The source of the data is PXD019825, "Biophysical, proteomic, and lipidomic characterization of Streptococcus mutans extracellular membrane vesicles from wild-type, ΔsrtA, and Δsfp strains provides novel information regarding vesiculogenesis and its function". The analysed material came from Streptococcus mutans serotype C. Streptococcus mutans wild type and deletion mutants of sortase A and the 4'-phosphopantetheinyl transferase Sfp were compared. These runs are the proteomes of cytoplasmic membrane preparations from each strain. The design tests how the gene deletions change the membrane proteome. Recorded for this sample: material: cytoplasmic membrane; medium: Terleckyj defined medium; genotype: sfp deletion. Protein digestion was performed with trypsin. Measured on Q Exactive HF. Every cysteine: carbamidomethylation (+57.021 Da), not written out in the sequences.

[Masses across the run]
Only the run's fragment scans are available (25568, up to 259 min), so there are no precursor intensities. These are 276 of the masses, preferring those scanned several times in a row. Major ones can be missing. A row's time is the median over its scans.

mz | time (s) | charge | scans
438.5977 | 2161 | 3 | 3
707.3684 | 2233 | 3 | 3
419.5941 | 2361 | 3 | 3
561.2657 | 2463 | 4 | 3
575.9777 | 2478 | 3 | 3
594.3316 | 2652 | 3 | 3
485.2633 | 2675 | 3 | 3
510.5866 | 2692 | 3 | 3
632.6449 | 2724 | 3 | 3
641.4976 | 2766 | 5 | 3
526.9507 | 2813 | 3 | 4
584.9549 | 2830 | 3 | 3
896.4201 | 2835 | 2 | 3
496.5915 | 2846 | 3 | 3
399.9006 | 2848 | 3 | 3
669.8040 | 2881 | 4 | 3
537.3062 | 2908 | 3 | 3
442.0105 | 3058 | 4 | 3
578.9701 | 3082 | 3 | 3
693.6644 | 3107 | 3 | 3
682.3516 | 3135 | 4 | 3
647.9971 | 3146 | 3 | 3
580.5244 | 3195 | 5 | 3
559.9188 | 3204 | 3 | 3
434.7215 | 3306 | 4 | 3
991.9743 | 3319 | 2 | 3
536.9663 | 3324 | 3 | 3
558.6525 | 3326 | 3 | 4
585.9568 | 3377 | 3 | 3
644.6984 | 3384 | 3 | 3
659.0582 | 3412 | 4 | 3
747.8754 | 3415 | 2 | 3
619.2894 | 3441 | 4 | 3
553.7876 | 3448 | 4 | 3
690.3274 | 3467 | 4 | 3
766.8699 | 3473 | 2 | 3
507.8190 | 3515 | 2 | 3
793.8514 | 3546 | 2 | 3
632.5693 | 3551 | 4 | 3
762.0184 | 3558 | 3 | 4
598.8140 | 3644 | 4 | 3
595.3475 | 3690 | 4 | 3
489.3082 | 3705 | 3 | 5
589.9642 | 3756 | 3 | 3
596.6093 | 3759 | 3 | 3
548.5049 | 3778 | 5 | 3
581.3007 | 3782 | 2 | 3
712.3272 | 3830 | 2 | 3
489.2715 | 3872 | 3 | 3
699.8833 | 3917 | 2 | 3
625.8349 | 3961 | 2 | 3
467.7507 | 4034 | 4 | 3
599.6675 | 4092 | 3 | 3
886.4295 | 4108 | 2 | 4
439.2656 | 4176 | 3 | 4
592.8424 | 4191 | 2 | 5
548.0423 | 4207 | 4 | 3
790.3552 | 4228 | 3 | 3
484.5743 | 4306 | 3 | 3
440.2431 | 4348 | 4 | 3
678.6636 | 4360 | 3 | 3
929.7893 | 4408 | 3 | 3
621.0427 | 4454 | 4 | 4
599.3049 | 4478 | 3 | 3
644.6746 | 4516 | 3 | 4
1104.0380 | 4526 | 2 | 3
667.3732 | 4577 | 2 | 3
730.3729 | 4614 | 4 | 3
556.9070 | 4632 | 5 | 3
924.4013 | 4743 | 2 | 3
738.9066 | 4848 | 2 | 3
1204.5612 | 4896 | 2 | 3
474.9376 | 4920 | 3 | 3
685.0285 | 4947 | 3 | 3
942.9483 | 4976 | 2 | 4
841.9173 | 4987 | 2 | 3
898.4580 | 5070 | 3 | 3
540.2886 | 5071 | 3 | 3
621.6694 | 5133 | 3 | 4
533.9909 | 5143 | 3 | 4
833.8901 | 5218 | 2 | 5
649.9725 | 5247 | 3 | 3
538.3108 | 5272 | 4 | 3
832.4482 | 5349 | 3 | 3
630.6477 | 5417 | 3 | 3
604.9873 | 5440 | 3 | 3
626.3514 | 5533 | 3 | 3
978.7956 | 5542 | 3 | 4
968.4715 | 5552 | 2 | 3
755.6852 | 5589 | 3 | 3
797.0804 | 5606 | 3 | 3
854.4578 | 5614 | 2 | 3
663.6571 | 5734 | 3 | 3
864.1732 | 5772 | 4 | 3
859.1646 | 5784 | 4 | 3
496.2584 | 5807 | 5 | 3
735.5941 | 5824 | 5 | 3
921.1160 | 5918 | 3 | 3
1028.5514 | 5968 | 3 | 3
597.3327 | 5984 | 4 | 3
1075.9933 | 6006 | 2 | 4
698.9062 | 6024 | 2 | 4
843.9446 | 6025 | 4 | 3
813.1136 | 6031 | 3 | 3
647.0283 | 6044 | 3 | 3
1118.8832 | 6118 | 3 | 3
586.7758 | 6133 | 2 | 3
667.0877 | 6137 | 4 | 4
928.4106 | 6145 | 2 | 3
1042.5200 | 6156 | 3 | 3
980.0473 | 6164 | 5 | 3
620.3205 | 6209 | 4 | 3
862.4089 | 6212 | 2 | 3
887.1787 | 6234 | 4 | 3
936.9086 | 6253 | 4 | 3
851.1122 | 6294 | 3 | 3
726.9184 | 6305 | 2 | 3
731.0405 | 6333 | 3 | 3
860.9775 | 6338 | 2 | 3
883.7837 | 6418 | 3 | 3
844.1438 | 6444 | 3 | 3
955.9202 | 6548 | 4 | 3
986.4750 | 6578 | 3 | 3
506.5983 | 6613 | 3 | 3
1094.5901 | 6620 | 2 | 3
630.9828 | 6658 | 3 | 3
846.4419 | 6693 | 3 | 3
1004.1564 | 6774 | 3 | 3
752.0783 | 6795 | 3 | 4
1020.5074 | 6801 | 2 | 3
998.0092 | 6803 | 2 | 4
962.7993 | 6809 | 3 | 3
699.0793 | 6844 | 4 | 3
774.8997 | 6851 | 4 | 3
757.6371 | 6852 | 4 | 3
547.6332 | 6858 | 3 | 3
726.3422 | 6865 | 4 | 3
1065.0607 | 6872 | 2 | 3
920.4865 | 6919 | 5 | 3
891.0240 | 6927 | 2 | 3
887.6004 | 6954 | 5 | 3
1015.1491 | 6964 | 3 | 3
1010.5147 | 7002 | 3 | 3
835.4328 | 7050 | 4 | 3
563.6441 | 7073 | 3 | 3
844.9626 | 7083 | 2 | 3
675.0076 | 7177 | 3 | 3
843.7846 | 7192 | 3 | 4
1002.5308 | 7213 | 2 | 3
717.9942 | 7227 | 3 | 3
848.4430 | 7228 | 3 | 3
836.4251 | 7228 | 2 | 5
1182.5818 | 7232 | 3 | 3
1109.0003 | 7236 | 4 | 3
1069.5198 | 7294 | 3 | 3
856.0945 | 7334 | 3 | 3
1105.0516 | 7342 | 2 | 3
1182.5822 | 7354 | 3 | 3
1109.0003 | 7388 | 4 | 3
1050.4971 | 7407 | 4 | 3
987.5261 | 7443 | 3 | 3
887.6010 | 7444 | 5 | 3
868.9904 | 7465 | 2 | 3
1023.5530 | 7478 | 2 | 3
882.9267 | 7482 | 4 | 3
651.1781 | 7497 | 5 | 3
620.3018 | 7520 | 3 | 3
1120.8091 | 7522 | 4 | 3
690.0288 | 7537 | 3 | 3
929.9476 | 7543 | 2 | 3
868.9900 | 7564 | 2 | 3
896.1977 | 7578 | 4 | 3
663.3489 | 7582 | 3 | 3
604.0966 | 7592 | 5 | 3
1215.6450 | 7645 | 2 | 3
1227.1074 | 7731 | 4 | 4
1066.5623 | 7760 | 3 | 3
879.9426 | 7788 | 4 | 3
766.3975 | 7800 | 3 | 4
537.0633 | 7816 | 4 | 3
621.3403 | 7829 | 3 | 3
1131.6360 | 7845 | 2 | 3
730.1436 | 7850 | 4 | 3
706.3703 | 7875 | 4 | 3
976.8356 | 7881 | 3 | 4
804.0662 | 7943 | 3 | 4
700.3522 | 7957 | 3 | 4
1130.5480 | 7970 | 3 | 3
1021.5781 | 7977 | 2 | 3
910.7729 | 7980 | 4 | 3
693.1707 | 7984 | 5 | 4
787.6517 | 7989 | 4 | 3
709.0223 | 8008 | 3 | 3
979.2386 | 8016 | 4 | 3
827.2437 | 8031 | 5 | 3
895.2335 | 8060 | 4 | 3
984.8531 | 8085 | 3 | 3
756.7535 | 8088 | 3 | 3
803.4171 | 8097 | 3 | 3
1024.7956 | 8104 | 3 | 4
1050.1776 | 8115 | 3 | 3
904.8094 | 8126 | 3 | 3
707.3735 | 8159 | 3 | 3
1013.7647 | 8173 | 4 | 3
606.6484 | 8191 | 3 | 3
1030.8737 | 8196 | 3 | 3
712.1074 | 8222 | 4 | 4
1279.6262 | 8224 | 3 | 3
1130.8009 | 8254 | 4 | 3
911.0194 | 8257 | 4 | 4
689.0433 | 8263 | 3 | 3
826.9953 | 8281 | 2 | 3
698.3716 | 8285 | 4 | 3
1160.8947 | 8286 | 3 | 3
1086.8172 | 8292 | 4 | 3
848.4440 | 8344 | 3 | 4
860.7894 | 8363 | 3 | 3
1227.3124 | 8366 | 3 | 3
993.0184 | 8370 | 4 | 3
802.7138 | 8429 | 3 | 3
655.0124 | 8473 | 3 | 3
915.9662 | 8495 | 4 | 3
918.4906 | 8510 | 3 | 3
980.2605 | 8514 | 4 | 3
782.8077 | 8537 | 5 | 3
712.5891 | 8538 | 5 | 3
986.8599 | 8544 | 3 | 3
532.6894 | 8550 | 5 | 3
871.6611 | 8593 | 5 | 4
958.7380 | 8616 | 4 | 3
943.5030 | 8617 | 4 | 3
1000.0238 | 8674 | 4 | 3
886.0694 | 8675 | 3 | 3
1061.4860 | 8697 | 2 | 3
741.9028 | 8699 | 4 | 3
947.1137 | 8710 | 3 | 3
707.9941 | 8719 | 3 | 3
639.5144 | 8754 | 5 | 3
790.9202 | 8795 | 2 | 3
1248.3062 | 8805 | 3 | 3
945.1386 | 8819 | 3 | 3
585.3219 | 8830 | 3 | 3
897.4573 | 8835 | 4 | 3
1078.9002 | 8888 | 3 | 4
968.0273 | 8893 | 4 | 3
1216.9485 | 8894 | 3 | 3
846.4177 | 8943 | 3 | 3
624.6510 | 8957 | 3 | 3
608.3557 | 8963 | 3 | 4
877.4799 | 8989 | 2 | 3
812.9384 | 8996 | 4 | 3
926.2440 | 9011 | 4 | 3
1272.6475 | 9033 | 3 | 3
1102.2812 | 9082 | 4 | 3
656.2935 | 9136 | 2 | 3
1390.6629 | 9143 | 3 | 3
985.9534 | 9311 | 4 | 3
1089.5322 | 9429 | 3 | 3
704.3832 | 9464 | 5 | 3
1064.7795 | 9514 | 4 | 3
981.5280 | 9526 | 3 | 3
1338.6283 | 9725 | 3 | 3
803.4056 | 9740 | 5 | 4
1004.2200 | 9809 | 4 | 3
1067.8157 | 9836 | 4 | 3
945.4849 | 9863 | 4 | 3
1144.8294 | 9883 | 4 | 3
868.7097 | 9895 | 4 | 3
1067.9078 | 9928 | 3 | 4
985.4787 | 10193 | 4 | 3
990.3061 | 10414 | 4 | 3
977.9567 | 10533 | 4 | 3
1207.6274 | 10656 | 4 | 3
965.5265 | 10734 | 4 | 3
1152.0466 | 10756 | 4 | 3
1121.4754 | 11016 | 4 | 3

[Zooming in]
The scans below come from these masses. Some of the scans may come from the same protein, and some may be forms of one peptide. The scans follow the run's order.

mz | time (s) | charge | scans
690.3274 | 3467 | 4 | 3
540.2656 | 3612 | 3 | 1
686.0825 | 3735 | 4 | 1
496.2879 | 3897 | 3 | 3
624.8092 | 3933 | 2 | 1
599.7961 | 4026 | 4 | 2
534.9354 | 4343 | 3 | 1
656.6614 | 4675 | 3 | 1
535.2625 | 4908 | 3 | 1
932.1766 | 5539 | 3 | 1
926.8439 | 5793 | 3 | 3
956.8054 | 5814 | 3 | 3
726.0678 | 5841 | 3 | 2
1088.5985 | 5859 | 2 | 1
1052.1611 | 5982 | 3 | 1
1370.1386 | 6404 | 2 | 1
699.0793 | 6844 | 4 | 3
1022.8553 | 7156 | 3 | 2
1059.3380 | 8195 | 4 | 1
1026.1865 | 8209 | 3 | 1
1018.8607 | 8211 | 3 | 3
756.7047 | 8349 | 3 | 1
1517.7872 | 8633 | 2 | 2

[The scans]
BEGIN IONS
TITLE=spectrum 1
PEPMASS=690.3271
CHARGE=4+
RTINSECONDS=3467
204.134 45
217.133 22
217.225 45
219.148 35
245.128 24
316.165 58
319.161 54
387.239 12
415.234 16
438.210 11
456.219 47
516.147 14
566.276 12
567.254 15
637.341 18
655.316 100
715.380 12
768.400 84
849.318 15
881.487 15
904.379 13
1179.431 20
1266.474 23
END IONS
Possible peptides:
#1 APFVGTGM(ox)EYQAAHDSGAAIIAQHN(deam)GK [85%]
Assigned peaks: {"204.134": "y2", "217.133": "int(PF-CO)", "245.128": "int(PF)", "316.165": "b3", "319.161": "y3", "387.239": "a4", "415.234": "b4", "438.210": "y4-H2O", "456.219": "y4", "567.254": "y5-NH3", "655.316": "y6", "768.400": "y7", "881.487": "y8"}

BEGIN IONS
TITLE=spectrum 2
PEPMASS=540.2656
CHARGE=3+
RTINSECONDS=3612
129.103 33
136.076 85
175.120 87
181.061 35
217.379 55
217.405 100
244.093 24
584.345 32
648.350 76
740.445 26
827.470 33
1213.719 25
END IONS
Possible peptides:
#1 ANGDELQSGVNM(ox)LVR [60%]
Assigned peaks: {"175.120": "y1", "648.350": "y5", "740.445": "y7-CH4SO", "827.470": "y8-CH4SO"}

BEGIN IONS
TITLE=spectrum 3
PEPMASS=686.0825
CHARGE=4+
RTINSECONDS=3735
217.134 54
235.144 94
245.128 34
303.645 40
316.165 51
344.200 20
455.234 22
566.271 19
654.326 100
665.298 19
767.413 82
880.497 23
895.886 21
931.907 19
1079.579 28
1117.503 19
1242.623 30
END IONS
Possible peptides:
#1 APFVGTGMEYQAAHDSGAAIIAQHNGK [90%]
Assigned peaks: {"217.134": "int(PF-CO)", "245.128": "int(PF)", "316.165": "b3", "455.234": "y4", "566.271": "y5-NH3", "654.326": "y6", "767.413": "y7", "880.497": "y8", "895.886": "b18^2+", "1079.579": "y11"}

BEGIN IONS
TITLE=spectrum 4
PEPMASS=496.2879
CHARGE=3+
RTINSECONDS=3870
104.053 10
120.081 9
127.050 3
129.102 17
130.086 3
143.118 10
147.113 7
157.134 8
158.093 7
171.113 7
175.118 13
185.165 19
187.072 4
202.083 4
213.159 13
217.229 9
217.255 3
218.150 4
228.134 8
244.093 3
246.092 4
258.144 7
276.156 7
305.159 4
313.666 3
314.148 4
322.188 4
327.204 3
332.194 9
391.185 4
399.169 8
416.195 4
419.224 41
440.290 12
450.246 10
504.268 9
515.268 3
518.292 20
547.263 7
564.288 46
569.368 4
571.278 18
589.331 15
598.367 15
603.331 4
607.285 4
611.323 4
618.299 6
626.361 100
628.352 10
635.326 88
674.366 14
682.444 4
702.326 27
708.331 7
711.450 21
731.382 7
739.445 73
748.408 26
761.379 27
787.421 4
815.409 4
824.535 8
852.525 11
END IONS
Possible peptides:
#1 IRAVGELLANQFR [99%]
Assigned peaks: {"120.081": "immonium F", "158.093": "y1-NH3", "175.118": "y1", "187.072": "int(GE)", "228.134": "int(AVG)", "305.159": "y2-NH3", "314.148": "int(ANQ)", "322.188": "y2", "450.246": "y3", "547.263": "y4-NH3", "564.288": "y4", "598.367": "a6", "618.299": "y5-NH3", "626.361": "b6", "635.326": "y5", "711.450": "a7", "731.382": "y6-NH3", "739.445": "b7", "748.408": "y6", "824.535": "a8", "852.525": "b8"}
Apparently also in the isolation window: AVRDEMIAVLDEK, charge 3, m/z 496.93; its peaks: y1 147.113, b2 171.113, y2 276.156, y3 391.185, y4 504.268, y5 603.331, y6 674.366, b6 702.326, b7 815.409

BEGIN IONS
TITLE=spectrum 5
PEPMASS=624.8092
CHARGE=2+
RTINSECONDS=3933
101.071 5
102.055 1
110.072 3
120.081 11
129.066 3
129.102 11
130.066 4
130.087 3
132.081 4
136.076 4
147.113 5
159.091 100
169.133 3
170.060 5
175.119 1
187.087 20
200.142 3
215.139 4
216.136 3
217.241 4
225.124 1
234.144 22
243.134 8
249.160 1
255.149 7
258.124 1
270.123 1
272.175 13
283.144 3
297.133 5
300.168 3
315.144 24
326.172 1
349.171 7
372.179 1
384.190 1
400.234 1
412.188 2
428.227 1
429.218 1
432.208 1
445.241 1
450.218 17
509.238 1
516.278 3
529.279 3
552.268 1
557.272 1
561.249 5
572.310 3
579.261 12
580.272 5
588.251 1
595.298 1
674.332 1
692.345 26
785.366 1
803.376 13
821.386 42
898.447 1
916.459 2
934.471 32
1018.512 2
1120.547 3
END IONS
Possible peptides:
#1 GAWLELETDSK [99%]
Assigned peaks: {"101.071": "a2", "102.055": "immonium E", "129.066": "b2", "129.102": "y1-H2O", "130.087": "y1-NH3", "147.113": "y1", "159.091": "immonium W", "215.139": "int(LE-CO)", "216.136": "y2-H2O", "225.124": "int(LE-H2O)", "234.144": "y2", "243.134": "int(LE)", "258.124": "int(AW)", "272.175": "int(WL-CO)", "297.133": "b3-H2O", "300.168": "int(WL)", "315.144": "b3", "349.171": "y3", "372.179": "int(ELE)", "400.234": "a4", "428.227": "b4", "432.208": "y4-H2O", "450.218": "y4", "529.279": "a5", "552.268": "y9-NH3^2+", "557.272": "b5", "561.249": "y5-H2O", "579.261": "y5", "674.332": "y6-H2O", "692.345": "y6", "803.376": "y7-H2O", "821.386": "y7", "916.459": "y8-H2O", "934.471": "y8", "1120.547": "y9"}

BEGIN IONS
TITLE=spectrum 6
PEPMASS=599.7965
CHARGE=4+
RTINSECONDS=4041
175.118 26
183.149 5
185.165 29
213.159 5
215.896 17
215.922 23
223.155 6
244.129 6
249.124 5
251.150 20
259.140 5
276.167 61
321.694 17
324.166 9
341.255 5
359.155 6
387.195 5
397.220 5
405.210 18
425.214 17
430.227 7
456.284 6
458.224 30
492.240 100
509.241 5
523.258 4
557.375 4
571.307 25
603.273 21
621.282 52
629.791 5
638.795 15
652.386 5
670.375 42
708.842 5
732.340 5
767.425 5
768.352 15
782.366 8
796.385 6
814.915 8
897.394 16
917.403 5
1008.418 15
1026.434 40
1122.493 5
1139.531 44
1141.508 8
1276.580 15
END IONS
Possible peptides:
#1 LVKDDVYTSVHLEEFESETR [99%]
Assigned peaks: {"175.118": "y1", "185.165": "a2", "213.159": "b2", "223.155": "int(HL-CO)", "244.129": "int(KD)", "251.150": "int(HL)", "259.140": "y2-NH3", "276.167": "y2", "324.166": "int(SVH)", "341.255": "b3", "359.155": "int(KDD)", "387.195": "y3-H2O", "405.210": "y3", "425.214": "int(TSVH)", "456.284": "b4", "458.224": "int(VKDD)", "492.240": "y4", "571.307": "b5", "603.273": "y5-H2O", "621.282": "y5", "629.791": "y10-H2O^2+", "638.795": "y10^2+", "670.375": "b6", "768.352": "y6", "782.366": "y13^2+", "814.915": "b14^2+", "897.394": "y7", "1008.418": "y8-H2O", "1026.434": "y8", "1122.493": "y9-NH3", "1139.531": "y9", "1276.580": "y10"}

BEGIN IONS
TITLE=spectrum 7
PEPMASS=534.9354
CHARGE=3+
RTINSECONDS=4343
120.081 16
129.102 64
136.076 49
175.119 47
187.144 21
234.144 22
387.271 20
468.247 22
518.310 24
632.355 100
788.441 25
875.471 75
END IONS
Possible peptides:
#1 ANGDELQSGVNMLVR [90%]
Assigned peaks: {"175.119": "y1", "387.271": "y3", "518.310": "y4", "632.355": "y5", "788.441": "y7", "875.471": "y8"}

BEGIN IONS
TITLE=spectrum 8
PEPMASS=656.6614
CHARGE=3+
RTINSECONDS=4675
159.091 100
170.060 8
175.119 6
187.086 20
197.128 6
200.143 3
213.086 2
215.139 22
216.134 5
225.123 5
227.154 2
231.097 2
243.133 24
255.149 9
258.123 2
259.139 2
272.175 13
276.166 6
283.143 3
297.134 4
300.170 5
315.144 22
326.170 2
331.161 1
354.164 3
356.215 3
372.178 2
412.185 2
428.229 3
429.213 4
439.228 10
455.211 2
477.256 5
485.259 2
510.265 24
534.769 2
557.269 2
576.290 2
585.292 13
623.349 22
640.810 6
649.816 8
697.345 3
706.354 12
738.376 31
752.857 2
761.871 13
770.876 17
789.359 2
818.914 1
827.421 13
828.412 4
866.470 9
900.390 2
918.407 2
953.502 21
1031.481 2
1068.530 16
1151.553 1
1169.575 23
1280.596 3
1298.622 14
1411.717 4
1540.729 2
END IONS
Relative to scan 5, the neutral mass is about 719.36 Da heavier. The peaks in common include that scan's b3, b4 and b5. Shifted by that mass: scan 5's y1 to 866.470 (y7 here), y2 to 953.502 (y8 here), y3 to 1068.530 (y9 here), y4 to 1169.575 (y10 here), y5 to 1298.622 (y11 here).
Possible peptides:
#1 GAWLELETDSKDIAYTR [99%]
Assigned peaks: {"159.091": "immonium W", "175.119": "y1", "213.086": "int(ET-H2O)", "215.139": "int(LE-CO)", "216.134": "int(SK)", "225.123": "int(LE-H2O)", "231.097": "int(ET)", "243.133": "int(LE)", "258.123": "int(AW)", "259.139": "y2-NH3", "272.175": "int(WL-CO)", "276.166": "y2", "297.134": "b3-H2O", "300.170": "int(WL)", "315.144": "b3", "331.161": "int(DSK)", "354.164": "int(ELE-H2O)", "356.215": "int(LEL)", "372.178": "int(ELE)", "428.229": "b4", "429.213": "int(WLE)", "439.228": "y3", "477.256": "y8^2+", "485.259": "int(LELE)", "510.265": "y4", "534.769": "y9^2+", "557.269": "b5", "576.290": "y10-H2O^2+", "585.292": "y10^2+", "623.349": "y5", "640.810": "y11-H2O^2+", "649.816": "y11^2+", "697.345": "y12-H2O^2+", "706.354": "y12^2+", "738.376": "y6", "761.871": "y13-H2O^2+", "770.876": "y13^2+", "827.421": "y14^2+", "866.470": "y7", "953.502": "y8", "1068.530": "y9", "1169.575": "y10", "1298.622": "y11"}

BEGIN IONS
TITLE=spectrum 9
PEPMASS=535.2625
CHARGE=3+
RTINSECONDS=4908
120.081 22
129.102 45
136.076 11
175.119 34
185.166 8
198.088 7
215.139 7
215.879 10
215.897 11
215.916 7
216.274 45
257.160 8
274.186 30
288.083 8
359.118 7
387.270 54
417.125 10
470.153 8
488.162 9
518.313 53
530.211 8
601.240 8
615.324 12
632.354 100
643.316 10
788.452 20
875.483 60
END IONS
Compared with scan 7, this peptide measures about 0.98 Da heavier. Recurring here: scan 7's y1, y3, y4, y5, y7 and y8.
Possible peptides:
#1 AN(deam)GDELQSGVNMLVR [95%]
Assigned peaks: {"175.119": "y1", "257.160": "y2-NH3", "274.186": "y2", "288.083": "int(N(deam)GD)", "359.118": "b4", "387.270": "y3", "417.125": "int(N(deam)GDE)", "470.153": "b5-H2O", "488.162": "b5", "518.313": "y4", "601.240": "b6", "615.324": "y5-NH3", "632.354": "y5", "788.452": "y7", "875.483": "y8"}

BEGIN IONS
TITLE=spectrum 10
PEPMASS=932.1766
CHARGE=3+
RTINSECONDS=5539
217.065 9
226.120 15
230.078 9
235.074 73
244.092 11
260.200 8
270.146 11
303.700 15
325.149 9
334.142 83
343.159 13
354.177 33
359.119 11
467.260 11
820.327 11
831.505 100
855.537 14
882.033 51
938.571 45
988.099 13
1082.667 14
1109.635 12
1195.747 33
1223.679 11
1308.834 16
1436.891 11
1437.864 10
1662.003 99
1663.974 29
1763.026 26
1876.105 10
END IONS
Possible peptides:
#1 M(ox)SVQDNEVLTPQQIINIRPVTAAIK [99%]
Assigned peaks: {"217.065": "b2-H2O", "226.120": "int(PQ)", "230.078": "int(DN)", "235.074": "b2", "244.092": "int(QD)", "260.200": "y2", "270.146": "b3-CH4SO", "334.142": "b3", "343.159": "int(VQD)", "354.177": "int(PQQ)", "359.119": "int(DNE)", "467.260": "int(PQQI)", "831.505": "y15^2+", "855.537": "y8", "882.033": "y16^2+", "938.571": "y17^2+", "988.099": "y18^2+", "1082.667": "y10", "1109.635": "y20^2+", "1195.747": "y11", "1308.834": "y12", "1436.891": "y13", "1662.003": "y15", "1763.026": "y16"}

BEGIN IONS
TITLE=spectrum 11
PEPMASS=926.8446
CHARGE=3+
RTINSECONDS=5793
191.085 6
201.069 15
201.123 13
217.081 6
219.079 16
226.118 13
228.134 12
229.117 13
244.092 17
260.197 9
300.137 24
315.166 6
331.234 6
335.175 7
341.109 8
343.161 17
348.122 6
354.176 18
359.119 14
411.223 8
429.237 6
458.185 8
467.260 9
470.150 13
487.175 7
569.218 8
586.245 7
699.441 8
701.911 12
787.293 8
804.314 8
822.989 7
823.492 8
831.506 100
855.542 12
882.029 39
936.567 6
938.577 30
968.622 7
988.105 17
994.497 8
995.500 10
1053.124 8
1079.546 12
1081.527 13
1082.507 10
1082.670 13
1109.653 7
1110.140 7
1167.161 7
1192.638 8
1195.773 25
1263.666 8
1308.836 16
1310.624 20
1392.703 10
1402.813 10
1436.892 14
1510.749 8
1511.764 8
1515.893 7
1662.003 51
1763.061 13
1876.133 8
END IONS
Relative to scan 10, the neutral mass is about 16.00 Da lighter. Recurring here: scan 10's y13, y15, y15^2+, y16, y16^2+, y17^2+, y18^2+ and y20^2+. Shifted by that mass: scan 10's b2 to 219.079.
Possible peptides:
#1 MSVQDNEVLTPQQIINIRPVTAAIK [99%]
Assigned peaks: {"191.085": "a2", "201.069": "b2-H2O", "201.123": "int(VT)", "219.079": "b2", "226.118": "int(PQ)", "228.134": "int(VQ)", "229.117": "int(EV)", "244.092": "int(QD)", "260.197": "y2", "300.137": "b3-H2O", "315.166": "int(SVQ)", "331.234": "y3", "341.109": "int(DNE-H2O)", "343.161": "int(VQD)", "354.176": "int(PQQ)", "359.119": "int(DNE)", "458.185": "int(DNEV)", "467.260": "int(PQQI)", "487.175": "int(QDNE)", "699.441": "y7", "787.293": "b7-NH3", "804.314": "b7", "822.989": "y15-NH3^2+", "823.492": "y15-NH3^2+ M+1", "831.506": "y15^2+", "855.542": "y8", "882.029": "y16^2+", "938.577": "y17^2+", "968.622": "y9", "988.105": "y18^2+", "1082.670": "y10", "1109.653": "y20^2+", "1167.161": "y21^2+", "1308.836": "y12", "1436.892": "y13", "1662.003": "y15", "1763.061": "y16", "1876.133": "y17"}

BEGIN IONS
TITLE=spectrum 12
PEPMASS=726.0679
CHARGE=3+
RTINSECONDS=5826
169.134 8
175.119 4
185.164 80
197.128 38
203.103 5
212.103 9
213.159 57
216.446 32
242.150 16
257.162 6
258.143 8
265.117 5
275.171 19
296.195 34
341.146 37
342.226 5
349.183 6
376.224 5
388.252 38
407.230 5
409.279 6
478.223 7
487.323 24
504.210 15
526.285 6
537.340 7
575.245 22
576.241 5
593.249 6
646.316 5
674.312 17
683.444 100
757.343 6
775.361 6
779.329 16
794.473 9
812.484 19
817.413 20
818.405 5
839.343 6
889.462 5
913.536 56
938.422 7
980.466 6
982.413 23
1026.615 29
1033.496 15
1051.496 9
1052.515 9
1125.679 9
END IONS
Possible peptides:
#1 IVYTPNEYAVLTEPVVLQK [99%]
Assigned peaks: {"169.134": "int(PV-CO)", "185.164": "a2", "197.128": "int(PV)", "212.103": "int(PN)", "213.159": "b2", "242.150": "int(LQ)", "257.162": "y2-H2O", "258.143": "y2-NH3", "265.117": "int(YT)", "275.171": "y2", "296.195": "int(PVV)", "341.146": "int(PNE)", "342.226": "y6^2+", "376.224": "b3", "388.252": "y3", "409.279": "int(PVVL)", "487.323": "y4", "504.210": "int(PNEY)", "537.340": "int(PVVLQ)", "575.245": "int(PNEYA)", "674.312": "int(PNEYAV)", "683.444": "y6", "794.473": "y7-H2O", "812.484": "y7", "817.413": "b7", "913.536": "y8", "980.466": "b8", "1026.615": "y9", "1033.496": "b9-H2O", "1051.496": "b9", "1125.679": "y10"}

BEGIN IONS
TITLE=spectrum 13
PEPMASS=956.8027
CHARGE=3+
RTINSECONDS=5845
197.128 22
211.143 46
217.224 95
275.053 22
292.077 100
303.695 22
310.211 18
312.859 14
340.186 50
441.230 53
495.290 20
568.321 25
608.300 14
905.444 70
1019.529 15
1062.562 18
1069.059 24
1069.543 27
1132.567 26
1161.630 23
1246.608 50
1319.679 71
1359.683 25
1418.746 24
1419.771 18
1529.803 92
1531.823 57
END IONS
Possible peptides:
#1 MCPIETPEGPNIGLINNLSSYGHLNK [90%]
Assigned peaks: {"292.077": "b2", "340.186": "int(PIE)", "441.230": "int(PIET)", "495.290": "int(PNIGL)", "568.321": "y5", "608.300": "int(PEGPNI)", "905.444": "y8", "1069.059": "y20^2+", "1132.567": "y10", "1246.608": "y11", "1359.683": "y12", "1529.803": "y14"}

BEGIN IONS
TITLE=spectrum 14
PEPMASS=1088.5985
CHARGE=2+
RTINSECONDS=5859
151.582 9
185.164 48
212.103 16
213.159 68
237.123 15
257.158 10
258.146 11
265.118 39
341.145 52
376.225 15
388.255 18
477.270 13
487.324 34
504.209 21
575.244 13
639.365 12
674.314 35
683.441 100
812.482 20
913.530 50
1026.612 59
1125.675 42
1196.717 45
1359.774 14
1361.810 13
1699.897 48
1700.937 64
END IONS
Same neutral mass as scan 12, in a different charge state. The peaks in common include that scan's b3, y3, y4, y6, y7, y8, y9 and y10.
Possible peptides:
#1 IVYTPNEYAVLTEPVVLQK [99%]
Assigned peaks: {"185.164": "a2", "212.103": "int(PN)", "213.159": "b2", "237.123": "int(YT-CO)", "257.158": "y2-H2O", "258.146": "y2-NH3", "265.118": "int(YT)", "341.145": "int(PNE)", "376.225": "b3", "388.255": "y3", "477.270": "b4", "487.324": "y4", "504.209": "int(PNEY)", "575.244": "int(PNEYA)", "674.314": "int(PNEYAV)", "683.441": "y6", "812.482": "y7", "913.530": "y8", "1026.612": "y9", "1125.675": "y10", "1196.717": "y11", "1359.774": "y12", "1699.897": "y15"}

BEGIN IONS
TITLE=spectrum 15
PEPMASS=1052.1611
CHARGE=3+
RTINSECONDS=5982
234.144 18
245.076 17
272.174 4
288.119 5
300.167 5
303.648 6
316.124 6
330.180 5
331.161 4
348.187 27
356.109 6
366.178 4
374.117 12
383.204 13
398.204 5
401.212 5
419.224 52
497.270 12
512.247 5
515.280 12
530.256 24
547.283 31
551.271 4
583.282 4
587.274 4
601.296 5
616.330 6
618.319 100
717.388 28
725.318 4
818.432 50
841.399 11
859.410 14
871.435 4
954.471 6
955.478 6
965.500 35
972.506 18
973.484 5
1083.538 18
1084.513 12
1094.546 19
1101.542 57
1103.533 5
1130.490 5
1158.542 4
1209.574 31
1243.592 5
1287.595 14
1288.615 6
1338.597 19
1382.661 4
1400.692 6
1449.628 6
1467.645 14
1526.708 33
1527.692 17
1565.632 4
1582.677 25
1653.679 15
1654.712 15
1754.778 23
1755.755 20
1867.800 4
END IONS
Possible peptides:
#1 ETGKVTNEIEWLTADEEDEFTVAQANSK [99%]
Assigned peaks: {"234.144": "y2", "245.076": "int(DE)", "272.174": "int(WL-CO)", "288.119": "b3", "300.167": "int(WL)", "330.180": "y3-H2O", "331.161": "y3-NH3", "348.187": "y3", "356.109": "int(DEE-H2O)", "374.117": "int(DEE)", "398.204": "b4-H2O", "401.212": "y4-H2O", "419.224": "y4", "497.270": "b5-H2O", "515.280": "b5", "530.256": "y5-NH3", "547.283": "y5", "551.271": "b10^2+", "601.296": "y6-NH3", "616.330": "b6", "618.319": "y6", "717.388": "y7", "725.318": "y13-H2O^2+", "818.432": "y8", "841.399": "b8-H2O", "859.410": "b8", "955.478": "b9-NH3", "965.500": "y9", "972.506": "b9", "1083.538": "b10-H2O", "1084.513": "b10-NH3", "1094.546": "y10", "1101.542": "b10", "1209.574": "y11", "1338.597": "y12", "1400.692": "b12", "1449.628": "y13-H2O", "1467.645": "y13", "1582.677": "y14", "1754.778": "y16"}

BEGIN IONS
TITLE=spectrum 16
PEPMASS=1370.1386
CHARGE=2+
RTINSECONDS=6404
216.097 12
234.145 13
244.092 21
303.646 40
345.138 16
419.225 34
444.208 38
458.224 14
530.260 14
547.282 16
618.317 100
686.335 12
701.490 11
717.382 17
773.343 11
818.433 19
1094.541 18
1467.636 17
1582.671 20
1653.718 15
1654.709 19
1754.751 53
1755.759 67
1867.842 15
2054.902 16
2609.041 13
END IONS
Relative to scan 15, this peptide measures about 415.20 Da lighter. Recurring here: that scan's y5, y6, y7, y8, y10, y13, y14 and y16. Shifted by that mass: scan 15's b8 to 444.208 (b4 here), b10 to 686.335 (b6 here).
Possible peptides:
#1 VTNEIEWLTADEEDEFTVAQANSK [99%]
Assigned peaks: {"216.097": "int(TN)", "234.145": "y2", "244.092": "int(NE)", "345.138": "int(TNE)", "419.225": "y4", "444.208": "b4", "458.224": "int(TNEI)", "530.260": "y5-NH3", "547.282": "y5", "618.317": "y6", "686.335": "b6", "717.382": "y7", "818.433": "y8", "1094.541": "y10", "1467.636": "y13", "1582.671": "y14", "1653.718": "y15", "1654.709": "y15 M+1", "1754.751": "y16", "1755.759": "y16 M+1", "1867.842": "y17"}

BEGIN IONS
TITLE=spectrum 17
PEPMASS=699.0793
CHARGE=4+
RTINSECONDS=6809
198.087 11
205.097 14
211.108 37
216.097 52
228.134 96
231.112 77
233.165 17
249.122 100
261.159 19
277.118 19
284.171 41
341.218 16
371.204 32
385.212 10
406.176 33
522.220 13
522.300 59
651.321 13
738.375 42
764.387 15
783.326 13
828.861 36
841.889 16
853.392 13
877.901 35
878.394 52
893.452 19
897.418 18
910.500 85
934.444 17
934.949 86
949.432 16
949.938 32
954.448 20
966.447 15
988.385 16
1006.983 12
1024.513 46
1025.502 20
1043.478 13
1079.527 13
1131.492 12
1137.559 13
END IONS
Possible peptides:
#1 EFFGSSQLSQFMDQHNPLSELSHK [90%]
Assigned peaks: {"249.122": "a2", "277.118": "b2", "284.171": "y2", "371.204": "y3", "406.176": "b3-H2O", "783.326": "b7", "841.889": "y14^2+", "878.394": "b8-H2O", "897.418": "y15-NH3^2+", "910.500": "y8", "949.432": "y16^2+", "949.938": "y16^2+ M+1"}

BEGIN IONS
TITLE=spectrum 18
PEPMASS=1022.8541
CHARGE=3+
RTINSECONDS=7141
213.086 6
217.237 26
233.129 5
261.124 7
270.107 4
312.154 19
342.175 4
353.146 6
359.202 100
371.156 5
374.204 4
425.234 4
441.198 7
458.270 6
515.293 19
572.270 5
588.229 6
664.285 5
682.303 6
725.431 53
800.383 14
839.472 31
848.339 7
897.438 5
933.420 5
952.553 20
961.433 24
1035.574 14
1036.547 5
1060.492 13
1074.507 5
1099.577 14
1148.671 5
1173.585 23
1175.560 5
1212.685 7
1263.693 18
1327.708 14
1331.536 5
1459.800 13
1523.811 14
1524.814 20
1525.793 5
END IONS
Possible peptides:
#1 IVPVEDM(ox)PYLPDGTPVDIM(ox)LNPLGVPSR [99%]
Assigned peaks: {"213.086": "int(PD)", "233.129": "int(PY-CO)", "261.124": "int(PY)", "270.107": "int(PDG)", "312.154": "int(PVD)", "342.175": "y3-NH3", "359.202": "y3", "371.156": "int(PDGT)", "374.204": "int(PYL)", "441.198": "int(PVED)", "458.270": "y4", "515.293": "y5", "572.270": "int(PVDIM(ox))", "588.229": "int(PVEDM(ox))", "725.431": "y7", "800.383": "b7", "839.472": "y8", "897.438": "b8", "952.553": "y9", "1060.492": "b9", "1099.577": "y10", "1148.671": "y11-CH4SO", "1173.585": "b10", "1212.685": "y11", "1327.708": "y12", "1523.811": "y14", "1524.814": "y14 M+1"}

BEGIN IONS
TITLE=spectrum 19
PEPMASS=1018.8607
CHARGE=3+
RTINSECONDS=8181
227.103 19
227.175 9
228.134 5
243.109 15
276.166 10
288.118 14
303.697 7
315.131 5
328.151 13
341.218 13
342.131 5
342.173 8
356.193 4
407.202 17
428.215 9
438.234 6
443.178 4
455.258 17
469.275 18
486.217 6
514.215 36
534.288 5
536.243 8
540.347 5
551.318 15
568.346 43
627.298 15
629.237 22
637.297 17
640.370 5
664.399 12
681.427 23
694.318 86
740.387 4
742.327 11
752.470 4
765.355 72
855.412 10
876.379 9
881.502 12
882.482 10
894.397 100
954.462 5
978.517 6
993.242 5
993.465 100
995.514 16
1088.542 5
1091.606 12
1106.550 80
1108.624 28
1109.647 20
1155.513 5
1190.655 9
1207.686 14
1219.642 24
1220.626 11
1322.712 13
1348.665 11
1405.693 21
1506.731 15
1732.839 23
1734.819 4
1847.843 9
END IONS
Possible peptides:
#1 LLNQVIAENLVDPETGEILVEAGTEMTR [99%]
Assigned peaks: {"227.103": "int(PE)", "227.175": "b2", "228.134": "int(LN)", "243.109": "int(NQ)", "276.166": "y2", "288.118": "int(ETG)", "315.131": "int(AEN)", "328.151": "int(PET)", "341.218": "b3", "342.131": "int(DPE)", "342.173": "int(NQV)", "356.193": "int(LNQ)", "407.202": "y3", "428.215": "int(IAEN)", "443.178": "int(DPET)", "455.258": "int(LNQV)", "469.275": "b4", "514.215": "int(PETGE)", "536.243": "y4", "540.347": "a5", "551.318": "b5-NH3", "568.346": "b5", "627.298": "int(PETGEI)", "637.297": "y5", "664.399": "b6-NH3", "681.427": "b6", "694.318": "y6", "752.470": "b7", "765.355": "y7", "876.379": "y8-H2O", "881.502": "b8", "894.397": "y8", "978.517": "b9-NH3", "993.465": "y9", "1088.542": "y10-H2O", "1091.606": "b10-NH3", "1106.550": "y10", "1108.624": "b10", "1190.655": "b11-NH3", "1207.686": "b11", "1219.642": "y11", "1322.712": "b12", "1348.665": "y12", "1405.693": "y13", "1506.731": "y14", "1732.839": "y16", "1847.843": "y17"}

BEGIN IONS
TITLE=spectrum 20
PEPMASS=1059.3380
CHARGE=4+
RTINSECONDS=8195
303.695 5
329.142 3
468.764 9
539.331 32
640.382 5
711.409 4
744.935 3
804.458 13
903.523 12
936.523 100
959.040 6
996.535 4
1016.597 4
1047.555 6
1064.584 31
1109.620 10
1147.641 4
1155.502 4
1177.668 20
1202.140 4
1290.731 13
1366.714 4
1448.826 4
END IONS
Possible peptides: unknown

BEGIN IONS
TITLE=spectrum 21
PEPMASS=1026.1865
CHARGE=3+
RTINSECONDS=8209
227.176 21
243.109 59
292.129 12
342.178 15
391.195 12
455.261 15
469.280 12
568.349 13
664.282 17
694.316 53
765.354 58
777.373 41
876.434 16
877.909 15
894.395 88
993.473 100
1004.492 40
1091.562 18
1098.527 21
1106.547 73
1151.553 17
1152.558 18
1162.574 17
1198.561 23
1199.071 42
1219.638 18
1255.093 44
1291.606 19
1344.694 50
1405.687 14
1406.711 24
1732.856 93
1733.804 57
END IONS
Possible peptides:
#1 LLNQVIAENLVDPETGEILVEAGTEMTR plus a sodium ion in place of a proton (+21.982 Da), site not determined [40%]
Assigned peaks: {"227.176": "b2", "243.109": "int(NQ)", "342.178": "int(NQV)", "455.261": "int(LNQV)", "469.280": "b4", "568.349": "b5", "694.316": "y6", "765.354": "y7", "894.395": "y8", "993.473": "y9", "1098.527": "y20^2+", "1106.547": "y10", "1198.561": "y22^2+", "1199.071": "y22^2+ M+1", "1219.638": "y11", "1255.093": "y23^2+", "1344.694": "b12", "1405.687": "y13", "1732.856": "y16"}

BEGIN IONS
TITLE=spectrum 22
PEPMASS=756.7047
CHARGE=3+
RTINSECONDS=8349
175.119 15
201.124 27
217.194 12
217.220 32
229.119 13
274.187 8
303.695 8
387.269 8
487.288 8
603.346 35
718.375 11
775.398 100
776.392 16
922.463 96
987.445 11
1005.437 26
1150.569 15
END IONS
Possible peptides:
#1 ALGFSGDDEIIDIFGDSELVR [90%]
Assigned peaks: {"175.119": "y1", "201.124": "int(ID-CO)", "229.119": "int(ID)", "274.187": "y2", "387.269": "y3", "603.346": "y5", "718.375": "y6", "775.398": "y7", "922.463": "y8", "987.445": "b10-H2O", "1005.437": "b10", "1150.569": "y10"}

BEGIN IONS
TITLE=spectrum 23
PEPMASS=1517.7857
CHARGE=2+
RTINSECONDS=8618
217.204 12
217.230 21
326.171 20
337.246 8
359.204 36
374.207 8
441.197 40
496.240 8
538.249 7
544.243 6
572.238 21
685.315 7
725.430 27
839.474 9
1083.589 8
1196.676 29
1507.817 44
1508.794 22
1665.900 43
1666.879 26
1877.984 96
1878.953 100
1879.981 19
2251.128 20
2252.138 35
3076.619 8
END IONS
Compared with scan 18, this peptide measures about 31.98 Da lighter. Shared peaks include that scan's y3, y7 and y8.
Possible peptides:
#1 IVPVEDMPYLPDGTPVDIMLNPLGVPSR [90%]
Assigned peaks: {"326.171": "int(PVE)", "359.204": "y3", "374.207": "int(PYL)", "441.197": "int(PVED)", "572.238": "int(PVEDM)", "725.430": "y7", "839.474": "y8", "1083.589": "y10", "1196.676": "y11", "1507.817": "y14", "1508.794": "prec-H2O^2+", "1665.900": "y16", "1877.984": "y18"}

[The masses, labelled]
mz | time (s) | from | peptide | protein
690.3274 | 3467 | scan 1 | APFVGTGM(ox)EYQAAHDSGAAIIAQHN(deam)GK | rpoB
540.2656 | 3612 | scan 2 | ANGDELQSGVNM(ox)LVR (uncertain) | rpoB, if the peptide is right
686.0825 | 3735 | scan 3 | APFVGTGMEYQAAHDSGAAIIAQHNGK | rpoB
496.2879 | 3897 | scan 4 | IRAVGELLANQFR | rpoB
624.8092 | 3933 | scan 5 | GAWLELETDSK | rpoB
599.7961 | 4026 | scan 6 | LVKDDVYTSVHLEEFESETR | rpoB
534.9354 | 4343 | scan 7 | ANGDELQSGVNMLVR | rpoB
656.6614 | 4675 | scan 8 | GAWLELETDSKDIAYTR | rpoB
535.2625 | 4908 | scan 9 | AN(deam)GDELQSGVNMLVR | rpoB
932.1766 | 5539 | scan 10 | M(ox)SVQDNEVLTPQQIINIRPVTAAIK | rpoB
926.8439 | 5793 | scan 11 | MSVQDNEVLTPQQIINIRPVTAAIK | rpoB
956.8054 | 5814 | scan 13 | MCPIETPEGPNIGLINNLSSYGHLNK | rpoB
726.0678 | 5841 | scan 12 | IVYTPNEYAVLTEPVVLQK | rpoB
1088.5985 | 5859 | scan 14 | IVYTPNEYAVLTEPVVLQK | rpoB
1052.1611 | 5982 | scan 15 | ETGKVTNEIEWLTADEEDEFTVAQANSK | rpoB
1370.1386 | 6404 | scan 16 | VTNEIEWLTADEEDEFTVAQANSK | rpoB
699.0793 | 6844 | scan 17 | EFFGSSQLSQFMDQHNPLSELSHK | rpoB
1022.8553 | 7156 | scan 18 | IVPVEDM(ox)PYLPDGTPVDIM(ox)LNPLGVPSR | rpoB
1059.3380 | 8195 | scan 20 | not assigned | -
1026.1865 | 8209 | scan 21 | LLNQVIAENLVDPETGEILVEAGTEMTR with a sodium ion in place of a proton (+21.982 Da) (unlocalised) (only a guess) | rpoB, if the peptide is right
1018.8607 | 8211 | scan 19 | LLNQVIAENLVDPETGEILVEAGTEMTR | rpoB
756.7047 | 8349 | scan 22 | ALGFSGDDEIIDIFGDSELVR | rpoB
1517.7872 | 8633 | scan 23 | IVPVEDMPYLPDGTPVDIMLNPLGVPSR | rpoB

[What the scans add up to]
- Scans 1, 3, 4, 5, 6, 7, 8, 9, 10, 11, 12, 13, 14, 15, 16, 17, 18, 19, 22 and 23: 15 peptides of DNA-directed RNA polymerase subunit beta (rpoB, Q8DS46). These scans cover residues 167-183, 198-218, 290-317, 334-352, 413-425, 439-487, 518-543, 557-584, 659-685, 777-796, 892-906 and 934-961 of its 1187 residues. Scans 2 and 21 may belong here too.